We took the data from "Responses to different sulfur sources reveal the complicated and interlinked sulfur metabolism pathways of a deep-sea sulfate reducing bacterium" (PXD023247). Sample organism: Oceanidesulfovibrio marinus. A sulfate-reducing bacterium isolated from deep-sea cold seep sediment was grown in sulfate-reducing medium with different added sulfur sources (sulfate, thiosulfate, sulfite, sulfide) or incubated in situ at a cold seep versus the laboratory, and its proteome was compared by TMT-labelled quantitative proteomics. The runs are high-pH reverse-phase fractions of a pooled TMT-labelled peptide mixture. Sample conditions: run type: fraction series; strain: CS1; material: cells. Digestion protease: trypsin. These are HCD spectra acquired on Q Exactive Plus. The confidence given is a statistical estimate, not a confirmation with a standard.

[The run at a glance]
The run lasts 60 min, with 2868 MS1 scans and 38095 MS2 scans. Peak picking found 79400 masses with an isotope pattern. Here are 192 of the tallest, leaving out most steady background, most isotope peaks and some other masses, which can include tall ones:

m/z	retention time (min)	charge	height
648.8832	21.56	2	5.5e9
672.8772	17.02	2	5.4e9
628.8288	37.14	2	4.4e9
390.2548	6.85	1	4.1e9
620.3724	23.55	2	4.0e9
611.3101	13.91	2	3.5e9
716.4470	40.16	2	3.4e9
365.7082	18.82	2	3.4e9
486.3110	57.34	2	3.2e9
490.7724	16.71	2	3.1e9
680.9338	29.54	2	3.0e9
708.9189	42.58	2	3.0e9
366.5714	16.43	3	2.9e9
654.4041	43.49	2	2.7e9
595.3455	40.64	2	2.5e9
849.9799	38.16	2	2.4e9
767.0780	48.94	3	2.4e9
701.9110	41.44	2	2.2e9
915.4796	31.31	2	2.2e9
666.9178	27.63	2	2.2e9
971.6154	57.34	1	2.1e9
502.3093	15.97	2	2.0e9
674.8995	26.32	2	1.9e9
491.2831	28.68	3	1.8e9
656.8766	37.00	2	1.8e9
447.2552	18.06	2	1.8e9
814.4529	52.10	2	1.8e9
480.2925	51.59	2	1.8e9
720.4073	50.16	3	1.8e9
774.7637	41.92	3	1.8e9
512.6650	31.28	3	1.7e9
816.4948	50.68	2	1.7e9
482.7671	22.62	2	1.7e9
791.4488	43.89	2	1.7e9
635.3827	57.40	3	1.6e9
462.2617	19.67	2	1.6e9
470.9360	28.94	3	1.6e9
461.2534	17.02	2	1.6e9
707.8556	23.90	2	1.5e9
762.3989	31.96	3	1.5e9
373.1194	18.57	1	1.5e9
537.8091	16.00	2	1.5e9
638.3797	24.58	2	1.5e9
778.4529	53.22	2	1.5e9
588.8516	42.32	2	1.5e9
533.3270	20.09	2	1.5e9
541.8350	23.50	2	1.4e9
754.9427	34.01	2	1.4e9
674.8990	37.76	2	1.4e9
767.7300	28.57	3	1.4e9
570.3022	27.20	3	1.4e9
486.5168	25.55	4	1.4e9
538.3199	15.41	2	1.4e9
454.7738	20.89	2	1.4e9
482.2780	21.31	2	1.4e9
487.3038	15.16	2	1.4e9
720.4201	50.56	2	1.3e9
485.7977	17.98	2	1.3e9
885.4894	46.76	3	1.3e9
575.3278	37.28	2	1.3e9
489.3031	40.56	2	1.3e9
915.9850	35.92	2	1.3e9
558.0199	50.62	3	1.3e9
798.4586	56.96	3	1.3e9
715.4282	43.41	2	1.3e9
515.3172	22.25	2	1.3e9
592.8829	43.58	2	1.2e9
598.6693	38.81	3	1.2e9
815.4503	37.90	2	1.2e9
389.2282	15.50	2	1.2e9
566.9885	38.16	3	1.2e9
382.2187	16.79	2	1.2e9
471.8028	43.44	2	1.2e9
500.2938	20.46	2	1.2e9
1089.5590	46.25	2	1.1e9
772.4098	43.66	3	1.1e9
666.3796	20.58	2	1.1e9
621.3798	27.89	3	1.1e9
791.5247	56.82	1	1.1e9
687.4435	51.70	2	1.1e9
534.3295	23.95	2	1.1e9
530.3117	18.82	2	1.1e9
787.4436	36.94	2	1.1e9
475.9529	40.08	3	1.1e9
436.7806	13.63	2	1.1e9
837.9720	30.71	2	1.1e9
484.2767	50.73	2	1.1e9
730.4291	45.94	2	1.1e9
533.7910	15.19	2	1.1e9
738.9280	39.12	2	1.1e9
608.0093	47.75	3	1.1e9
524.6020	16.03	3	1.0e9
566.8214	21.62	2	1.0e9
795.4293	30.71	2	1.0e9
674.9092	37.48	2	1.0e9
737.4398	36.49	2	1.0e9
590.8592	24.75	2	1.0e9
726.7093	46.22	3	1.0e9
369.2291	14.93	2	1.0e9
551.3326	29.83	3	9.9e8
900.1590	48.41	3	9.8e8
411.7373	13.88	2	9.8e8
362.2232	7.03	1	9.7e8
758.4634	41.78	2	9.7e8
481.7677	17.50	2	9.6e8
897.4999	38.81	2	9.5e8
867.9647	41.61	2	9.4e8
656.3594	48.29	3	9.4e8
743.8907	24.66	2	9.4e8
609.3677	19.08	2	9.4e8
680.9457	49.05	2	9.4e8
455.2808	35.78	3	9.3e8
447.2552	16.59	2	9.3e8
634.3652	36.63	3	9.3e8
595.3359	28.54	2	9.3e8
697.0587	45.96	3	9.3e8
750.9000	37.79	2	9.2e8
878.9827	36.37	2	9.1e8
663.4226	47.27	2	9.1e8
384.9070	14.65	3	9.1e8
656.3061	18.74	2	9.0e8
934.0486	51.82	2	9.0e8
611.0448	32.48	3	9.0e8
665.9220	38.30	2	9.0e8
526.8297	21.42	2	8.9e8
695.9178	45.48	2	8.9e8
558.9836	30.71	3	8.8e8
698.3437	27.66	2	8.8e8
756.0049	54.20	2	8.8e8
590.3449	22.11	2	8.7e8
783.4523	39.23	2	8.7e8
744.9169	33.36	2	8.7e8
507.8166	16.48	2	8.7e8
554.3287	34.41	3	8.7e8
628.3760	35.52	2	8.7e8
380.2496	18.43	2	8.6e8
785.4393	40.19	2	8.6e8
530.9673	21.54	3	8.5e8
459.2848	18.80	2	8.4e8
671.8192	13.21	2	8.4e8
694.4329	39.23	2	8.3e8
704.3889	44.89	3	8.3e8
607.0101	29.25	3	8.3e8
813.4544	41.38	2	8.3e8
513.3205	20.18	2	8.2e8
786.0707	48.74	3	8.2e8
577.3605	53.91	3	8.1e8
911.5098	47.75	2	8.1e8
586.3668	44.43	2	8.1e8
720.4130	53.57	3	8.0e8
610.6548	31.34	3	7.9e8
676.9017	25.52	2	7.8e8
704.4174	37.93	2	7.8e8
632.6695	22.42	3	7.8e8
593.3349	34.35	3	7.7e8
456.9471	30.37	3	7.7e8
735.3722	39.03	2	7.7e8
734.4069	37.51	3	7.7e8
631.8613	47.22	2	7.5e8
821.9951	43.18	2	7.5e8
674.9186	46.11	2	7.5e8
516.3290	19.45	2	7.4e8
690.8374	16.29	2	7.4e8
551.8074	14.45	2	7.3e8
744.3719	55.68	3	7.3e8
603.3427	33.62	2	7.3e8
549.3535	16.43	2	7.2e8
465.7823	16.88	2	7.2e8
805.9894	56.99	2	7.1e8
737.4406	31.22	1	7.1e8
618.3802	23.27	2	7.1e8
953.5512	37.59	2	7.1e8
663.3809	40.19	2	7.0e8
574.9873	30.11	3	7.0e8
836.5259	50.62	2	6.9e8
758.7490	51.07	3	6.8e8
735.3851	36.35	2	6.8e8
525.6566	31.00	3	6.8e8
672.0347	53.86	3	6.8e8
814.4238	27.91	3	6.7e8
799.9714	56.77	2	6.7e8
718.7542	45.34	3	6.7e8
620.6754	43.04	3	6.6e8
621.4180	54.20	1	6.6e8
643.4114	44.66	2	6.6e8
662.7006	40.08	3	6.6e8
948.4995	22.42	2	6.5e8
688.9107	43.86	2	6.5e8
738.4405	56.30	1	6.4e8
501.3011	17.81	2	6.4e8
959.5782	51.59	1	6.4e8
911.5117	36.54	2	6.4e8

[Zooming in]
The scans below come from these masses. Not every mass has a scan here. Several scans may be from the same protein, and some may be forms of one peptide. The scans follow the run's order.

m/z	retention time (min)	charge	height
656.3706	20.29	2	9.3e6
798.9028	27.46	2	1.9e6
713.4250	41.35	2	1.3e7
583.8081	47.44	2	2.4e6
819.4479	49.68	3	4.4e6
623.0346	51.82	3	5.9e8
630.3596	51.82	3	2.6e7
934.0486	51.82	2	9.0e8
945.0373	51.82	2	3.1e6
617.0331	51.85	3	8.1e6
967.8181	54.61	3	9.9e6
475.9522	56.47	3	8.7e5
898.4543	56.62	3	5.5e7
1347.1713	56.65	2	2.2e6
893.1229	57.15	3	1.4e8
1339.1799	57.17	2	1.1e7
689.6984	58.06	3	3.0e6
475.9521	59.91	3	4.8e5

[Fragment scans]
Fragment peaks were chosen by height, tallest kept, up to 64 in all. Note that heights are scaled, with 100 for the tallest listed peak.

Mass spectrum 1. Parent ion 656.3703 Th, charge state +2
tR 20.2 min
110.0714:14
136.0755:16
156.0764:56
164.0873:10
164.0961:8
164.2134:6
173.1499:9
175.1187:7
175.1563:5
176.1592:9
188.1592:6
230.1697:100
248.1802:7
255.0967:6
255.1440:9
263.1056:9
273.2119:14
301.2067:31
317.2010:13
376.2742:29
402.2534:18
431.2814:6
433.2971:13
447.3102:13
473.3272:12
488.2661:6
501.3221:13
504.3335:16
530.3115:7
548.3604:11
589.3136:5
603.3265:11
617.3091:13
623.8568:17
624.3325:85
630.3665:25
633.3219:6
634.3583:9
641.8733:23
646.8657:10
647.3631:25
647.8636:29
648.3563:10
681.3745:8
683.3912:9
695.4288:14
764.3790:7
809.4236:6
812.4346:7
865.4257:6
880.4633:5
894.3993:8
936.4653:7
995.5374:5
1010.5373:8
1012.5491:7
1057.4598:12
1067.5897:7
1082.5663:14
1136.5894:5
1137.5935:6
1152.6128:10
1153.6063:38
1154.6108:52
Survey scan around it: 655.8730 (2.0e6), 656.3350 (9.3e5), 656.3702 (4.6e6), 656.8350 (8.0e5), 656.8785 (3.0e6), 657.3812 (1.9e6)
Likeliest peptide: (tmt)-SGNEFTAK(tmt)
ID confidence: very strong, 99%
What each peak is: 230.17 tag ion; 647.86 precursor-NH3++; 376.27 y1+; 647.36 precursor-H2O++; 695.43 y4+; 617.31 b4+; 447.31 y2+; 317.20 b1+; 548.36 y3+; 764.38 b5+; 936.47 b7+; 865.43 b6+; 488.27 b3+; 589.31 a4+; 995.54 y7+

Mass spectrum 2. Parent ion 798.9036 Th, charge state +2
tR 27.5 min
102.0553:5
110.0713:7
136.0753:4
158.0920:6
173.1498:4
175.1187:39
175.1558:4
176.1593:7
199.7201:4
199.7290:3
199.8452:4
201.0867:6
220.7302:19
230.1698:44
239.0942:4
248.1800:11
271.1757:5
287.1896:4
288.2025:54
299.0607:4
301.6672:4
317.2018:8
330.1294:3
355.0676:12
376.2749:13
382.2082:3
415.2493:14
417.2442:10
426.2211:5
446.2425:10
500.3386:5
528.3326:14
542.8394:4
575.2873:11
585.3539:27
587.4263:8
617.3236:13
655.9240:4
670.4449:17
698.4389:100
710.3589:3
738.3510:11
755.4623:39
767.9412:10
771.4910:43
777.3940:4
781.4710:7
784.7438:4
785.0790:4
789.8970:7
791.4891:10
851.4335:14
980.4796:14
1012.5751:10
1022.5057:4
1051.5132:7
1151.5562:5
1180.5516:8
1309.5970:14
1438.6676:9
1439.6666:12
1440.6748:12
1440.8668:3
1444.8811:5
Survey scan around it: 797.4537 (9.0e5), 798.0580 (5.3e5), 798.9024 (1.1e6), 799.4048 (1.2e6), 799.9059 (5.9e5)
Likeliest peptide: (tmt)-SEEYIEAEEIR
ID confidence: very strong, 99%
What each peak is: 288.20 y2+; 230.17 tag ion; 175.12 y1+; 851.43 b5+; 980.48 b6+; 1309.60 b9+; 617.32 y5+; 575.29 b3+; 738.35 b4+; 446.24 b2+; 417.24 y3+; 317.20 b1+; 1180.55 b8+; 789.90 precursor-H2O++; 1051.51 b7+; 158.09 y1-NH3+; 1151.56 y9+; 271.18 y2-NH3+; 102.06 immonium E; 136.08 immonium Y; 1022.51 y8+; 330.13 internal-EAE; 710.36 a4+

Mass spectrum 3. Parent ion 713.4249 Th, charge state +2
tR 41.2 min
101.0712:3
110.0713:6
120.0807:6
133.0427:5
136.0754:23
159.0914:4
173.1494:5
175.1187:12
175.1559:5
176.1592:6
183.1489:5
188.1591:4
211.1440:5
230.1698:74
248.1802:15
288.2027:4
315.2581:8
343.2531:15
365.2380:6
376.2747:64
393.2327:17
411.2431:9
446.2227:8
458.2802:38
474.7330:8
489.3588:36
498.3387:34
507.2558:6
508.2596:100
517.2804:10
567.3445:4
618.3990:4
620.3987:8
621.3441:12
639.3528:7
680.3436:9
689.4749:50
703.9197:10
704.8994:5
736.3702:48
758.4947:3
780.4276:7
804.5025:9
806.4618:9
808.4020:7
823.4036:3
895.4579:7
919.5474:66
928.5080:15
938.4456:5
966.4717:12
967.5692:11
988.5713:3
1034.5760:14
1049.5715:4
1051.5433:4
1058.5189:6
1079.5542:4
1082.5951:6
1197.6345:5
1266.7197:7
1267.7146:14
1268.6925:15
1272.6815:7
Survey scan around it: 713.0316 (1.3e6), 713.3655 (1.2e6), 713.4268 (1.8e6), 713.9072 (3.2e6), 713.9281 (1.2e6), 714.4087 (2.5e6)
Likeliest peptide: (tmt)-SHLVFDPLIR
ID confidence: very weak, 30%
What each peak is: 230.17 tag ion; 498.34 y4+; 928.51 b6+; 175.12 y1+; 120.08 immonium F; 110.07 immonium H; 567.34 b3+; 288.20 y2+

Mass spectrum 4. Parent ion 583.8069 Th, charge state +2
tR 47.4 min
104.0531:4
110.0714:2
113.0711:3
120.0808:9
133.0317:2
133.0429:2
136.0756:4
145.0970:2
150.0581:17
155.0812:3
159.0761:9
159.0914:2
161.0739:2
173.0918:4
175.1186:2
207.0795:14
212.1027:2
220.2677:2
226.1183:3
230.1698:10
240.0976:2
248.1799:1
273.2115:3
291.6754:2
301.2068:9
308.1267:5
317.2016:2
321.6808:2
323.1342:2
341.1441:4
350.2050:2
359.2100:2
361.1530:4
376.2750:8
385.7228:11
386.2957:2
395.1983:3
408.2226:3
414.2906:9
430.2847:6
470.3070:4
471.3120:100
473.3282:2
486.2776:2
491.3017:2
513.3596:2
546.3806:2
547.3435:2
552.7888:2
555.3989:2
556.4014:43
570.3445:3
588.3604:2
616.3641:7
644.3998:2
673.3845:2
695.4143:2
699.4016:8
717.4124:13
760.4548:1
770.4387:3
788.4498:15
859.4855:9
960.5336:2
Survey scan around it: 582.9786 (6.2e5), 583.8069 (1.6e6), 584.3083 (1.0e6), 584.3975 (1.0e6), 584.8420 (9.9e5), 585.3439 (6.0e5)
Likeliest peptide: (tmt)-SLWTAATGM
ID confidence: very strong, 99%
What each peak is: 150.06 y1+; 788.45 b5+; 207.08 y2+; 717.41 b4+; 230.17 tag ion; 859.49 b6+; 699.40 b4-H2O+; 616.36 b3+; 430.28 b2+; 308.13 y3+; 104.05 immonium M; 361.15 y4-H2O+; 770.44 b5-H2O+; 317.20 b1+; 159.09 immonium W; 960.53 b7+; 760.45 a5+

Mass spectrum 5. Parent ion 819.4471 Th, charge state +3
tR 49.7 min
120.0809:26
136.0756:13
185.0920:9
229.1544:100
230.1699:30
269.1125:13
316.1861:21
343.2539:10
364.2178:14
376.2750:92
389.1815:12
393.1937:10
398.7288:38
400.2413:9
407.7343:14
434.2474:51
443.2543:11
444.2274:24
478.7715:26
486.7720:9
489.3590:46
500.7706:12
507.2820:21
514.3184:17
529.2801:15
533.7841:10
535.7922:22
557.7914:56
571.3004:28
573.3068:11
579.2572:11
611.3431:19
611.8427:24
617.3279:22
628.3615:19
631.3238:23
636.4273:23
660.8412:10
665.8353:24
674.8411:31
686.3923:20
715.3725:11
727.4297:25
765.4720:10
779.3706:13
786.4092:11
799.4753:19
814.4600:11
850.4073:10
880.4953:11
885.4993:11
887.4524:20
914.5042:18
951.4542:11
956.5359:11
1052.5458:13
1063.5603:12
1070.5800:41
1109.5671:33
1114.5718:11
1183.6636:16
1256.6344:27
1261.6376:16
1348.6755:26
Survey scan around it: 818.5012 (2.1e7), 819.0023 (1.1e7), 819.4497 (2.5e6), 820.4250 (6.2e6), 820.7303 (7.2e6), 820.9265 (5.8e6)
Likeliest peptide: (tmt)-AGQANDTGIAQTLGYM(ox)GALK(tmt) as its M+2 isotope
ID confidence: very weak, 30%
What each peak is: 376.28 y1+; 489.36 y2+; 230.17 tag ion; 1256.63 b11+; 887.45 b7+; 136.08 immonium Y; 786.41 b6+

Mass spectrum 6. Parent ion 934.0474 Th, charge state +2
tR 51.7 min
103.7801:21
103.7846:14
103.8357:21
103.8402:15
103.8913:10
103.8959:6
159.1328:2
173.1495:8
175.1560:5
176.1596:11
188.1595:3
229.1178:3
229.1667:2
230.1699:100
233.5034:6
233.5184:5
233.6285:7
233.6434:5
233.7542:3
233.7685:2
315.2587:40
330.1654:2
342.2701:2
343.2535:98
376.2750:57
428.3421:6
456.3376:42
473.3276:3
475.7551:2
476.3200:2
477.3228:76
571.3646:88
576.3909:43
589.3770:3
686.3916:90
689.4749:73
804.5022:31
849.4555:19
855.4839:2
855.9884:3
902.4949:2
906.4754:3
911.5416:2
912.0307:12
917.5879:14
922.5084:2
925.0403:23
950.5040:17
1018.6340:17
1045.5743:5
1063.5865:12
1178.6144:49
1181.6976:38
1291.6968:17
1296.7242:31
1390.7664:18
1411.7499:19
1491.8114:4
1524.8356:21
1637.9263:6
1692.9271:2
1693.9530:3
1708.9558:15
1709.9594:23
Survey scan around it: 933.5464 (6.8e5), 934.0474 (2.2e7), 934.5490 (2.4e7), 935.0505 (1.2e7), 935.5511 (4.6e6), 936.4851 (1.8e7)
Likeliest peptide: (tmt)-IIDDYTIDIVTK(tmt)
ID confidence: very strong, 99%
What each peak is: 230.17 tag ion; 343.25 b1+; 686.39 b4+; 571.36 b3+; 477.32 y2+; 689.47 y4+; 376.28 y1+; 1178.61 b8+; 576.39 y3+; 456.34 b2+; 315.26 a1+; 1181.70 y8+; 1296.72 y9+; 804.50 y5+; 925.04 precursor-H2O++; 1524.84 y11+; 849.46 b5+; 1411.75 y10+; 1390.77 b10+; 1018.63 y7+; 1291.70 b9+; 950.50 b6+; 917.59 y6+; 1063.59 b7+; 428.34 a2+; 1045.57 b7-H2O+; 1491.81 b11+; 229.12 internal-ID; 922.51 a6+; 330.17 internal-TID

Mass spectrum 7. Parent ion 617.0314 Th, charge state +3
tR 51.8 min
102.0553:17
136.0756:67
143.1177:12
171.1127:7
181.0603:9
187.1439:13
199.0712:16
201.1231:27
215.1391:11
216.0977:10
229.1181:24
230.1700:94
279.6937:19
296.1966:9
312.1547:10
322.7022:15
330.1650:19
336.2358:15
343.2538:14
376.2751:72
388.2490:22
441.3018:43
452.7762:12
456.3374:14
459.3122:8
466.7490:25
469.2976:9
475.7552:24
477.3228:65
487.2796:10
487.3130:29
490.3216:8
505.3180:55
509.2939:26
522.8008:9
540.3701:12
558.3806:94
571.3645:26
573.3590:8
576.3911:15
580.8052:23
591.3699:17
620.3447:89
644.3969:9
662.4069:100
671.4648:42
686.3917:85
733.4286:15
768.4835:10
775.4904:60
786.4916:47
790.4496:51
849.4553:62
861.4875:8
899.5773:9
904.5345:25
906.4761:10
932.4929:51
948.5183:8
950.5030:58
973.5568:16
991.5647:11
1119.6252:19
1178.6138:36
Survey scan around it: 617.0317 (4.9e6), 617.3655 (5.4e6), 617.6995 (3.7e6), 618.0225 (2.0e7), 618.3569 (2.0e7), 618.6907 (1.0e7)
Likeliest peptide: not identified

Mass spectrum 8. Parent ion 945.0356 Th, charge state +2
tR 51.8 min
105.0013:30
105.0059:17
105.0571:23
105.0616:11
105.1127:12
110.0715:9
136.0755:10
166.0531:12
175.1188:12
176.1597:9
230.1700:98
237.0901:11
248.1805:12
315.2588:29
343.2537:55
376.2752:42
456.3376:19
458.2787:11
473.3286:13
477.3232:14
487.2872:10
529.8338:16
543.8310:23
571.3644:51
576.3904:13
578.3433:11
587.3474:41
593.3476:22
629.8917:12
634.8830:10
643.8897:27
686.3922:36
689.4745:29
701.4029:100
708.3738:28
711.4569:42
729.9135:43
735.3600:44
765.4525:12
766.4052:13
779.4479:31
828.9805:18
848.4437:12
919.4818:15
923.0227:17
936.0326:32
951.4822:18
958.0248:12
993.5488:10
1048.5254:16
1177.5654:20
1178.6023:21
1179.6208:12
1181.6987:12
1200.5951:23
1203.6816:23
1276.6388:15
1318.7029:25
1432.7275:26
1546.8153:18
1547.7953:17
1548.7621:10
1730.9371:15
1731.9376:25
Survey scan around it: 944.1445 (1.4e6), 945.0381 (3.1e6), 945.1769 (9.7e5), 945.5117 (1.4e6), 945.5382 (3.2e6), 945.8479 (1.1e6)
Against scan 6, this peptide measures about 21.98 Da heavier. Recurring here: that scan's b1+, b2+, b3+, b4+, y1+, y2+, y3+ and y4+. Moved by the same mass: that scan's b8+ to 1200.60, y8+ to 1203.68, y9+ to 1318.70, y11+ to 1546.82.
Likeliest peptide: (tmt)-IIDDYTIDIVTK(tmt) plus a sodium ion in place of a proton (+21.982 Da), site not determined
ID confidence: strong, 90%
What each peak is: 230.17 tag ion; 343.25 b1+; 571.36 b3+; 376.28 y1+; 686.39 b4+; 936.03 precursor-H2O++; 315.26 a1+; 689.47 y4+; 1318.70 y9+; 1203.68 y8+; 1200.60 b8+; 456.34 b2+; 1546.82 y11+; 477.32 y2+; 576.39 y3+; 136.08 immonium Y

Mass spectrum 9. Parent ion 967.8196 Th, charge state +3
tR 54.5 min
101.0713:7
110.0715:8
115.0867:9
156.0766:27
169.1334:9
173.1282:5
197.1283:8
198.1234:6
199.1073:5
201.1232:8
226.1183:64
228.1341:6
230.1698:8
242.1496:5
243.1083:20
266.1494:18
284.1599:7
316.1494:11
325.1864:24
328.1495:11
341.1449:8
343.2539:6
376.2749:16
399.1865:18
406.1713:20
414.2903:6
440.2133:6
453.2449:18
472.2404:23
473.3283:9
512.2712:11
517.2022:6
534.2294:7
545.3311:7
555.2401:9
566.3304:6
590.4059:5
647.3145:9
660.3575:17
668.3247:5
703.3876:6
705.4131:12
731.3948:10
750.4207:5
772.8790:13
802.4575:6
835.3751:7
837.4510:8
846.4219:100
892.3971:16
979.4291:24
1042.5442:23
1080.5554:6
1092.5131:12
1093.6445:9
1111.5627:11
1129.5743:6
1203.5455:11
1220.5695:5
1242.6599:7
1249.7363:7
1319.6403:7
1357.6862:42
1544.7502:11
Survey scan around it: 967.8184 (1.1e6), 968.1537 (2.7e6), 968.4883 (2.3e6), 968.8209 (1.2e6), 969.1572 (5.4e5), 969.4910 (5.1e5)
Likeliest peptide: (tmt)-LAMDADPVSLDPQVQLSGGMLQYSH
ID confidence: very strong, 99%
What each peak is: 846.42 b6+; 226.12 internal-PQ; 1357.69 b11+; 156.08 y1+; 979.43 y9+; 325.19 internal-PQV; 1042.54 b8+; 243.11 y2+; 406.17 y3+; 399.19 internal-DPVS; 266.15 internal-PVS-H2O; 453.24 internal-PQVQ; 660.36 b4+; 892.40 y8+; 772.88 y14++; 1092.51 y10+; 512.27 internal-PVSLD; 1203.55 y11-NH3+; 1111.56 b9-H2O+; 1544.75 y14+; 316.15 internal-SLD; 731.39 b5+; 169.13 internal-PV-CO; 647.31 y5+; 230.17 tag ion; 341.14 internal-DPQ; 197.13 internal-PV; 201.12 internal-SL; 110.07 immonium H; 534.23 y4+; 1319.64 y12+; 835.38 y7+; 284.16 internal-PVS; 545.33 b3+; 1242.66 b10+; 101.07 immonium Q; 228.13 internal-QV; 414.29 b2+; 1129.57 b9+; 566.33 internal-PQVQL; 440.21 internal-DPQV; 517.20 y4-NH3+; 343.25 b1+; 198.12 internal-PQ-CO; 1220.57 y11+; 242.15 internal-QL; 173.13 internal-SL-CO

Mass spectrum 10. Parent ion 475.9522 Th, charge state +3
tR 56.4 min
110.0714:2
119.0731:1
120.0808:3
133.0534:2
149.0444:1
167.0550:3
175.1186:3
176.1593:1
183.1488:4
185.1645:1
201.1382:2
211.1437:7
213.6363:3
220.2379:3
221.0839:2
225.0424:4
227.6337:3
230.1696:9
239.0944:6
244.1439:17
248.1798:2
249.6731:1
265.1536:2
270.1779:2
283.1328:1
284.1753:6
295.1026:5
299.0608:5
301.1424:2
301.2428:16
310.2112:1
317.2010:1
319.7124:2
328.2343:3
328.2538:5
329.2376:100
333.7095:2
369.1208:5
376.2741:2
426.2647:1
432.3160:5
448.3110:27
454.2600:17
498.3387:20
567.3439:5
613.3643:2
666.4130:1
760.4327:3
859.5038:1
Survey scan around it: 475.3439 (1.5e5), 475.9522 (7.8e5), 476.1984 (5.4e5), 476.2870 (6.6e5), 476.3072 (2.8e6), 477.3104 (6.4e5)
Likeliest peptide: (tmt)-SHLVFDPLIR
ID confidence: very strong, 99%
What each peak is: 498.34 y4+; 454.26 b2+; 230.17 tag ion; 284.18 b3++; 567.34 b3+; 760.43 y6+; 120.08 immonium F; 227.63 b2++; 175.12 y1+; 333.71 b4++; 613.36 y5+; 110.07 immonium H; 426.26 a2+; 249.67 y4++; 317.20 b1+; 666.41 b4+; 859.50 y7+

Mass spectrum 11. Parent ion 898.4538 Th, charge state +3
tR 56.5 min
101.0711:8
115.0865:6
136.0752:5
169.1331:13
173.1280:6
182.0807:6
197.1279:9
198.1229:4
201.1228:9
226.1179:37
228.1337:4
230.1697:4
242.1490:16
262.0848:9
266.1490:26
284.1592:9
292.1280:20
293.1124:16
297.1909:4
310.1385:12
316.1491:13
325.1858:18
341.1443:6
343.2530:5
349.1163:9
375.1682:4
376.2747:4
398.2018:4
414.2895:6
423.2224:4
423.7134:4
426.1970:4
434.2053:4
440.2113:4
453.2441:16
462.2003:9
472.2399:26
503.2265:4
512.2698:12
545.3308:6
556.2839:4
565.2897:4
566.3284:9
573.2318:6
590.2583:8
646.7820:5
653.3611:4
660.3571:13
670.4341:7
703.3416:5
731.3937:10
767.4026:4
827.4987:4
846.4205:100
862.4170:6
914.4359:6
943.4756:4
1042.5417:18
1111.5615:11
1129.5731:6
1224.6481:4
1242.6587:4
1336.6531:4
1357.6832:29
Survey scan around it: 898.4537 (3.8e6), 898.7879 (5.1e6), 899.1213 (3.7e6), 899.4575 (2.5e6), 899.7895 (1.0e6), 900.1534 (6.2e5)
Against scan 9, this peptide measures about 208.10 Da lighter. Recurring here: that scan's b3+, b4+, b5+, b6+, b8+, b9+, b10+ and b11+. Moved by the same mass: that scan's y14+ to 1336.65 (y12+ here).
Likeliest peptide: (tmt)-LAMDADPVSLDPQVQLSGGM(ox)LQY
ID confidence: strong, 95%
What each peak is: 846.42 b6+; 1357.68 b11+; 266.15 internal-PVS-H2O; 292.13 y2-H2O+; 1042.54 b8+; 325.19 internal-PQV; 453.24 internal-PQVQ; 293.11 y2-NH3+; 660.36 b4+; 316.15 internal-SLD; 512.27 internal-PVSLD; 310.14 y2+; 731.39 b5+; 284.16 internal-PVS; 262.08 internal-GGM(ox); 566.33 internal-PQVQL; 349.12 internal-SGGM(ox); 101.07 immonium Q; 341.14 internal-DPQ; 414.29 b2+; 182.08 y1+; 545.33 b3+; 1129.57 b9+; 136.08 immonium Y; 343.25 b1+; 943.48 b7+; 1336.65 y12+; 230.17 tag ion; 1242.66 b10+; 653.36 internal-PQVQLS; 1224.65 b10-H2O+; 375.17 internal-GGM(ox)L; 440.21 internal-DPQV; 423.22 y3+

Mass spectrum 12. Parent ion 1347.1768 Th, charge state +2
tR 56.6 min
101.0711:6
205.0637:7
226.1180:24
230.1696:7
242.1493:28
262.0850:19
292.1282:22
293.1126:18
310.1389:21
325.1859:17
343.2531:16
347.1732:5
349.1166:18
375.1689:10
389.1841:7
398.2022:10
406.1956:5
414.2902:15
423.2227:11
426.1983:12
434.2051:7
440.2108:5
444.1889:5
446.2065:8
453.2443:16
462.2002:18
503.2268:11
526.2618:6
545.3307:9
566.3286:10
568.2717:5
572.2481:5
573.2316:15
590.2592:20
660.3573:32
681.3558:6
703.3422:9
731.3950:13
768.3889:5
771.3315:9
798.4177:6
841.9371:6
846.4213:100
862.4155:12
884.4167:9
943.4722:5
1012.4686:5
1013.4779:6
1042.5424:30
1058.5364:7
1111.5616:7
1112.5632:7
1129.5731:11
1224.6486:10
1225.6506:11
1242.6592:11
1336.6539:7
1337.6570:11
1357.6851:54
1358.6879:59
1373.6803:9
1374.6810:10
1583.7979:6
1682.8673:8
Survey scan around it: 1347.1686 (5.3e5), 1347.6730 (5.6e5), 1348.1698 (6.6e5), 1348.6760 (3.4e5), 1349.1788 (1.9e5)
Same neutral mass as scan 11, at another charge and at about the same time. Shared peaks include that scan's b7+, b8+, b9+, b10+, b11+, y2+, y3+ and y12+.
Likeliest peptide: (tmt)-LAMDADPVSLDPQVQLSGGM(ox)LQY
ID confidence: very strong, 99%
What each peak is: 846.42 b6+; 1358.69 b11+ isotope; 1357.69 b11+; 660.36 b4+; 1042.54 b8+; 242.15 internal-QL; 226.12 internal-PQ; 292.13 y2-H2O+; 310.14 y2+; 262.09 internal-GGM(ox); 349.12 internal-SGGM(ox); 293.11 y2-NH3+; 325.19 internal-PQV; 453.24 internal-PQVQ; 343.25 b1+; 414.29 b2+; 731.40 b5+; 423.22 y3+; 1225.65 b10-H2O+ isotope; 1242.66 b10+; 1129.57 b9+; 1337.66 y12+ isotope; 566.33 internal-PQVQL; 1224.65 b10-H2O+; 375.17 internal-GGM(ox)L; 545.33 b3+; 884.42 y8+; 771.33 y7+; 446.21 internal-GM(ox)LQ; 389.18 internal-M(ox)LQ; 205.06 internal-GM(ox); 230.17 tag ion; 1336.65 y12+; 1013.48 y9+ isotope; 101.07 immonium Q; 406.20 y3-NH3+; 440.21 internal-DPQV; 1012.47 y9+; 943.47 b7+

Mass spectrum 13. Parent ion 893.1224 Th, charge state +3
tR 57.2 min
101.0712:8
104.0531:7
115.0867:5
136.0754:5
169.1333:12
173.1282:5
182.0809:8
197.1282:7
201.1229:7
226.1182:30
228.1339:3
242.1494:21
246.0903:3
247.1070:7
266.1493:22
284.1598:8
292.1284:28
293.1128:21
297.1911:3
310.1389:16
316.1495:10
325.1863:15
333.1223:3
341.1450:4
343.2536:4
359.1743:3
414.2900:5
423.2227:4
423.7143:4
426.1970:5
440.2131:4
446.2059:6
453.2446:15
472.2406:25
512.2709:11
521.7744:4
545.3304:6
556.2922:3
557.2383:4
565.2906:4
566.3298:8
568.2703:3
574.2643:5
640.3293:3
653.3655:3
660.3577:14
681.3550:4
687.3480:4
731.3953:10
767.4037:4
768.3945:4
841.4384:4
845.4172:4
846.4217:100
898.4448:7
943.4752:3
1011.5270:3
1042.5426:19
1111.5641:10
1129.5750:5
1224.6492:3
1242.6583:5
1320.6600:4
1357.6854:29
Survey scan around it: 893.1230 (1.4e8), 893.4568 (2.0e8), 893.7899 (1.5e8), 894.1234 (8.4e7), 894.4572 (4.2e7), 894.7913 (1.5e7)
Compared with scan 12, the neutral mass is about 15.99 Da lighter. Shared peaks include that scan's b6+, b7+, b8+, b9+, b10+, b11+, y2+ and y3+. Moved by the same mass: that scan's y12+ to 1320.66.
Likeliest peptide: (tmt)-LAMDADPVSLDPQVQLSGGMLQY
ID confidence: very strong, 99%
What each peak is: 846.42 b6+; 226.12 internal-PQ; 1357.69 b11+; 292.13 y2-H2O+; 266.15 internal-PVS-H2O; 242.15 internal-QL; 293.11 y2-NH3+; 1042.54 b8+; 310.14 y2+; 453.24 internal-PQVQ; 325.19 internal-PQV; 660.36 b4+; 169.13 internal-PV-CO; 512.27 internal-PVSLD; 1111.56 b9-H2O+; 316.15 internal-SLD; 731.40 b5+; 284.16 internal-PVS; 101.07 immonium Q; 566.33 internal-PQVQL; 182.08 y1+; 201.12 internal-SL; 104.05 immonium M; 197.13 internal-PV; 545.33 b3+; 1129.58 b9+; 173.13 internal-SL-CO; 414.29 b2+; 1242.66 b10+; 136.08 immonium Y; 341.15 internal-DPQ; 343.25 b1+; 1320.66 y12+; 423.22 y3+; 440.21 internal-DPQV; 1224.65 b10-H2O+; 333.12 internal-SGGM; 943.48 b7+; 228.13 internal-QV; 359.17 internal-GGML; 246.09 internal-GGM; 653.37 internal-PQVQLS

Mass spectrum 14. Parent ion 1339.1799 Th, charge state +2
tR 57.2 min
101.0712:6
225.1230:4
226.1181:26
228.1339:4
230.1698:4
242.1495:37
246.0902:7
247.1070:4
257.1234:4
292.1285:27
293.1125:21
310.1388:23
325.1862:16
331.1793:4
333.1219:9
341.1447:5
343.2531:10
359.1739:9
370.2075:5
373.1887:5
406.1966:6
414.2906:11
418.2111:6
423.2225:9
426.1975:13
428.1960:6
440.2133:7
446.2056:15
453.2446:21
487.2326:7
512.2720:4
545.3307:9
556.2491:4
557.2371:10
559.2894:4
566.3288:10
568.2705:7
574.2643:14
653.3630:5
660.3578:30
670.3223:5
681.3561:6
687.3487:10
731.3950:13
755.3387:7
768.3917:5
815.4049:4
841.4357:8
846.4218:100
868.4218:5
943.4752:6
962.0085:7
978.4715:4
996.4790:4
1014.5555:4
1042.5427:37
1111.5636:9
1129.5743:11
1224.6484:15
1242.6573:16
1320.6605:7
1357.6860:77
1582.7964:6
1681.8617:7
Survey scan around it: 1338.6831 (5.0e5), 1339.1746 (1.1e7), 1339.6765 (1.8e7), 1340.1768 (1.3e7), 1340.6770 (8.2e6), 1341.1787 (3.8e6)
The same neutral mass as scan 13, at another charge and at about the same time. Shared peaks include that scan's b7+, b8+, b9+, b10+, b11+, y2+, y3+ and y12+.
Likeliest peptide: (tmt)-LAMDADPVSLDPQVQLSGGMLQY
ID confidence: very strong, 99%
What each peak is: 846.42 b6+; 1357.69 b11+; 1042.54 b8+; 242.15 internal-QL; 660.36 b4+; 292.13 y2-H2O+; 226.12 internal-PQ; 310.14 y2+; 293.11 y2-NH3+; 453.24 internal-PQVQ; 1242.66 b10+; 325.19 internal-PQV; 1224.65 b10-H2O+; 731.40 b5+; 1129.57 b9+; 414.29 b2+; 566.33 internal-PQVQL; 343.25 b1+; 1111.56 b9-H2O+; 359.17 internal-GGML; 545.33 b3+; 423.22 y3+; 333.12 internal-SGGM; 1320.66 y12+; 246.09 internal-GGM; 755.34 y7+; 1681.86 b14+; 440.21 internal-DPQV; 943.48 b7+; 406.20 y3-NH3+; 101.07 immonium Q; 1582.80 b13+; 868.42 y8+; 341.14 internal-DPQ; 373.19 internal-MLQ; 653.36 internal-PQVQLS; 996.48 y9+; 228.13 internal-QV; 230.17 tag ion; 512.27 internal-PVSLD; 978.47 y9-H2O+

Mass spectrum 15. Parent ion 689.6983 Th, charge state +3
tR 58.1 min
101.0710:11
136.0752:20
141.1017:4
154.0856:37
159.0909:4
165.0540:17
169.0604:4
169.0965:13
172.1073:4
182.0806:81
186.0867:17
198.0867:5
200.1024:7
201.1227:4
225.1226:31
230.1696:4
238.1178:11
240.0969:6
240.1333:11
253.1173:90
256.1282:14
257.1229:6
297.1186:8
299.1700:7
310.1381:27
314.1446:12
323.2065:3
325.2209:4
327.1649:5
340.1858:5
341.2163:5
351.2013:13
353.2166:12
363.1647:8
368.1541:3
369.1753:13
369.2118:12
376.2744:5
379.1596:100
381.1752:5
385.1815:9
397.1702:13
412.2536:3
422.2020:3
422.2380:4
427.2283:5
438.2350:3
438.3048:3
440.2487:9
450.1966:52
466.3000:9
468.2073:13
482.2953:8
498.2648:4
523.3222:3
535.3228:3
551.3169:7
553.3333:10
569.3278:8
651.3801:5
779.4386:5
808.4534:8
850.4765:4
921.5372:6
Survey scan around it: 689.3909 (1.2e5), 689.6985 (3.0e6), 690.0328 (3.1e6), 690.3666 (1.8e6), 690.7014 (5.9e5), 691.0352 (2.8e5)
Likeliest peptide: no confident match

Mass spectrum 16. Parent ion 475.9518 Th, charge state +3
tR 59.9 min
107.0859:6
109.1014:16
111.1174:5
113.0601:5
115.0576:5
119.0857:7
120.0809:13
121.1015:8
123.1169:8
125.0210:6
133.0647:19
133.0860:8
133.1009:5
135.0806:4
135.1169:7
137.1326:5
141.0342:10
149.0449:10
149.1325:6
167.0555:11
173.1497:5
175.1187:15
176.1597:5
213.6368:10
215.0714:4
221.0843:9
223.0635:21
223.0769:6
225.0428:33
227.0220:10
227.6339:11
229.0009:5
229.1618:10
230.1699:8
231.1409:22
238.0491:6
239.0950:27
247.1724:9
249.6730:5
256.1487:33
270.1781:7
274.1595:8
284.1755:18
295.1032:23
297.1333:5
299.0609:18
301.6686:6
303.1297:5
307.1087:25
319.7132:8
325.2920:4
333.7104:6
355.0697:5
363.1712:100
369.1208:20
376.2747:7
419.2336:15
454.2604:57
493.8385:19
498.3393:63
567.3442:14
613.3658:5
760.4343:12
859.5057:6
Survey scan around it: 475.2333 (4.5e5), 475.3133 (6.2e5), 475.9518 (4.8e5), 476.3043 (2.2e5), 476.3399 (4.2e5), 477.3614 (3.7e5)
Same precursor as scan 10, but 4 min later. Shared peaks include that scan's b3++, b4++, y1+, y4+, y4++, y5+, y6+ and y7+.
Likeliest peptide: (tmt)-SHLVFDPLIR
ID confidence: very strong, 99%
What each peak is: 498.34 y4+; 454.26 b2+; 284.18 b3++; 175.12 y1+; 567.34 b3+; 120.08 immonium F; 760.43 y6+; 227.63 b2++; 230.17 tag ion; 859.51 y7+; 333.71 b4++; 613.37 y5+; 249.67 y4++

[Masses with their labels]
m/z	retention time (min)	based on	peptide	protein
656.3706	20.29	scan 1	(tmt)-SGNEFTAK(tmt)	ABC transporter substrate-binding protein (A0A6P1ZEQ2)
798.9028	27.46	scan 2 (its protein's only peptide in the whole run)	(tmt)-SEEYIEAEEIR	DUF91 domain-containing protein (A0A6P1ZDR4) (rests on one peptide)
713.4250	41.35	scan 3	(tmt)-SHLVFDPLIR (only a guess)	ABC transporter substrate-binding protein (A0A6P1ZEQ2), if the peptide is right
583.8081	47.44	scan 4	(tmt)-SLWTAATGM	flgG
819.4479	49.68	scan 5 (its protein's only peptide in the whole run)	(tmt)-AGQANDTGIAQTLGYM(ox)GALK(tmt) as its M+2 isotope (only a guess)	DUF91 domain-containing protein (A0A6P1ZDR4), if the peptide is right (rests on one peptide)
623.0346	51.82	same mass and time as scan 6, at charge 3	(tmt)-IIDDYTIDIVTK(tmt)	ABC transporter substrate-binding protein (A0A6P1ZEQ2)
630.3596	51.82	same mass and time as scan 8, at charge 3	(tmt)-IIDDYTIDIVTK(tmt) plus a sodium ion in place of a proton (+21.982 Da), site not determined	ABC transporter substrate-binding protein (A0A6P1ZEQ2)
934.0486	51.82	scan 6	(tmt)-IIDDYTIDIVTK(tmt)	ABC transporter substrate-binding protein (A0A6P1ZEQ2)
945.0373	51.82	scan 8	(tmt)-IIDDYTIDIVTK(tmt), carrying a sodium ion in place of a proton (+21.982 Da) at an undetermined site	ABC transporter substrate-binding protein (A0A6P1ZEQ2)
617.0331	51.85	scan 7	unassigned	-
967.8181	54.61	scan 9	(tmt)-LAMDADPVSLDPQVQLSGGMLQYSH	ABC transporter substrate-binding protein (A0A6P1ZEQ2)
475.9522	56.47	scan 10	(tmt)-SHLVFDPLIR	ABC transporter substrate-binding protein (A0A6P1ZEQ2)
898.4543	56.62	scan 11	(tmt)-LAMDADPVSLDPQVQLSGGM(ox)LQY	ABC transporter substrate-binding protein (A0A6P1ZEQ2)
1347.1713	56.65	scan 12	(tmt)-LAMDADPVSLDPQVQLSGGM(ox)LQY	ABC transporter substrate-binding protein (A0A6P1ZEQ2)
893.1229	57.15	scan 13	(tmt)-LAMDADPVSLDPQVQLSGGMLQY	ABC transporter substrate-binding protein (A0A6P1ZEQ2)
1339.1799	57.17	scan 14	(tmt)-LAMDADPVSLDPQVQLSGGMLQY	ABC transporter substrate-binding protein (A0A6P1ZEQ2)
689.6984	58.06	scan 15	unassigned	-
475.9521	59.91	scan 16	(tmt)-SHLVFDPLIR	ABC transporter substrate-binding protein (A0A6P1ZEQ2)

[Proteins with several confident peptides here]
- Scans 1, 6, 8, 9, 10, 11, 12, 13, 14 and 16: 5 peptides of ABC transporter substrate-binding protein (DQK91_19555, A0A6P1ZEQ2). These scans cover residues 27-59, 94-101 and 128-139 of its 516 residues. Scan 3 may belong here too.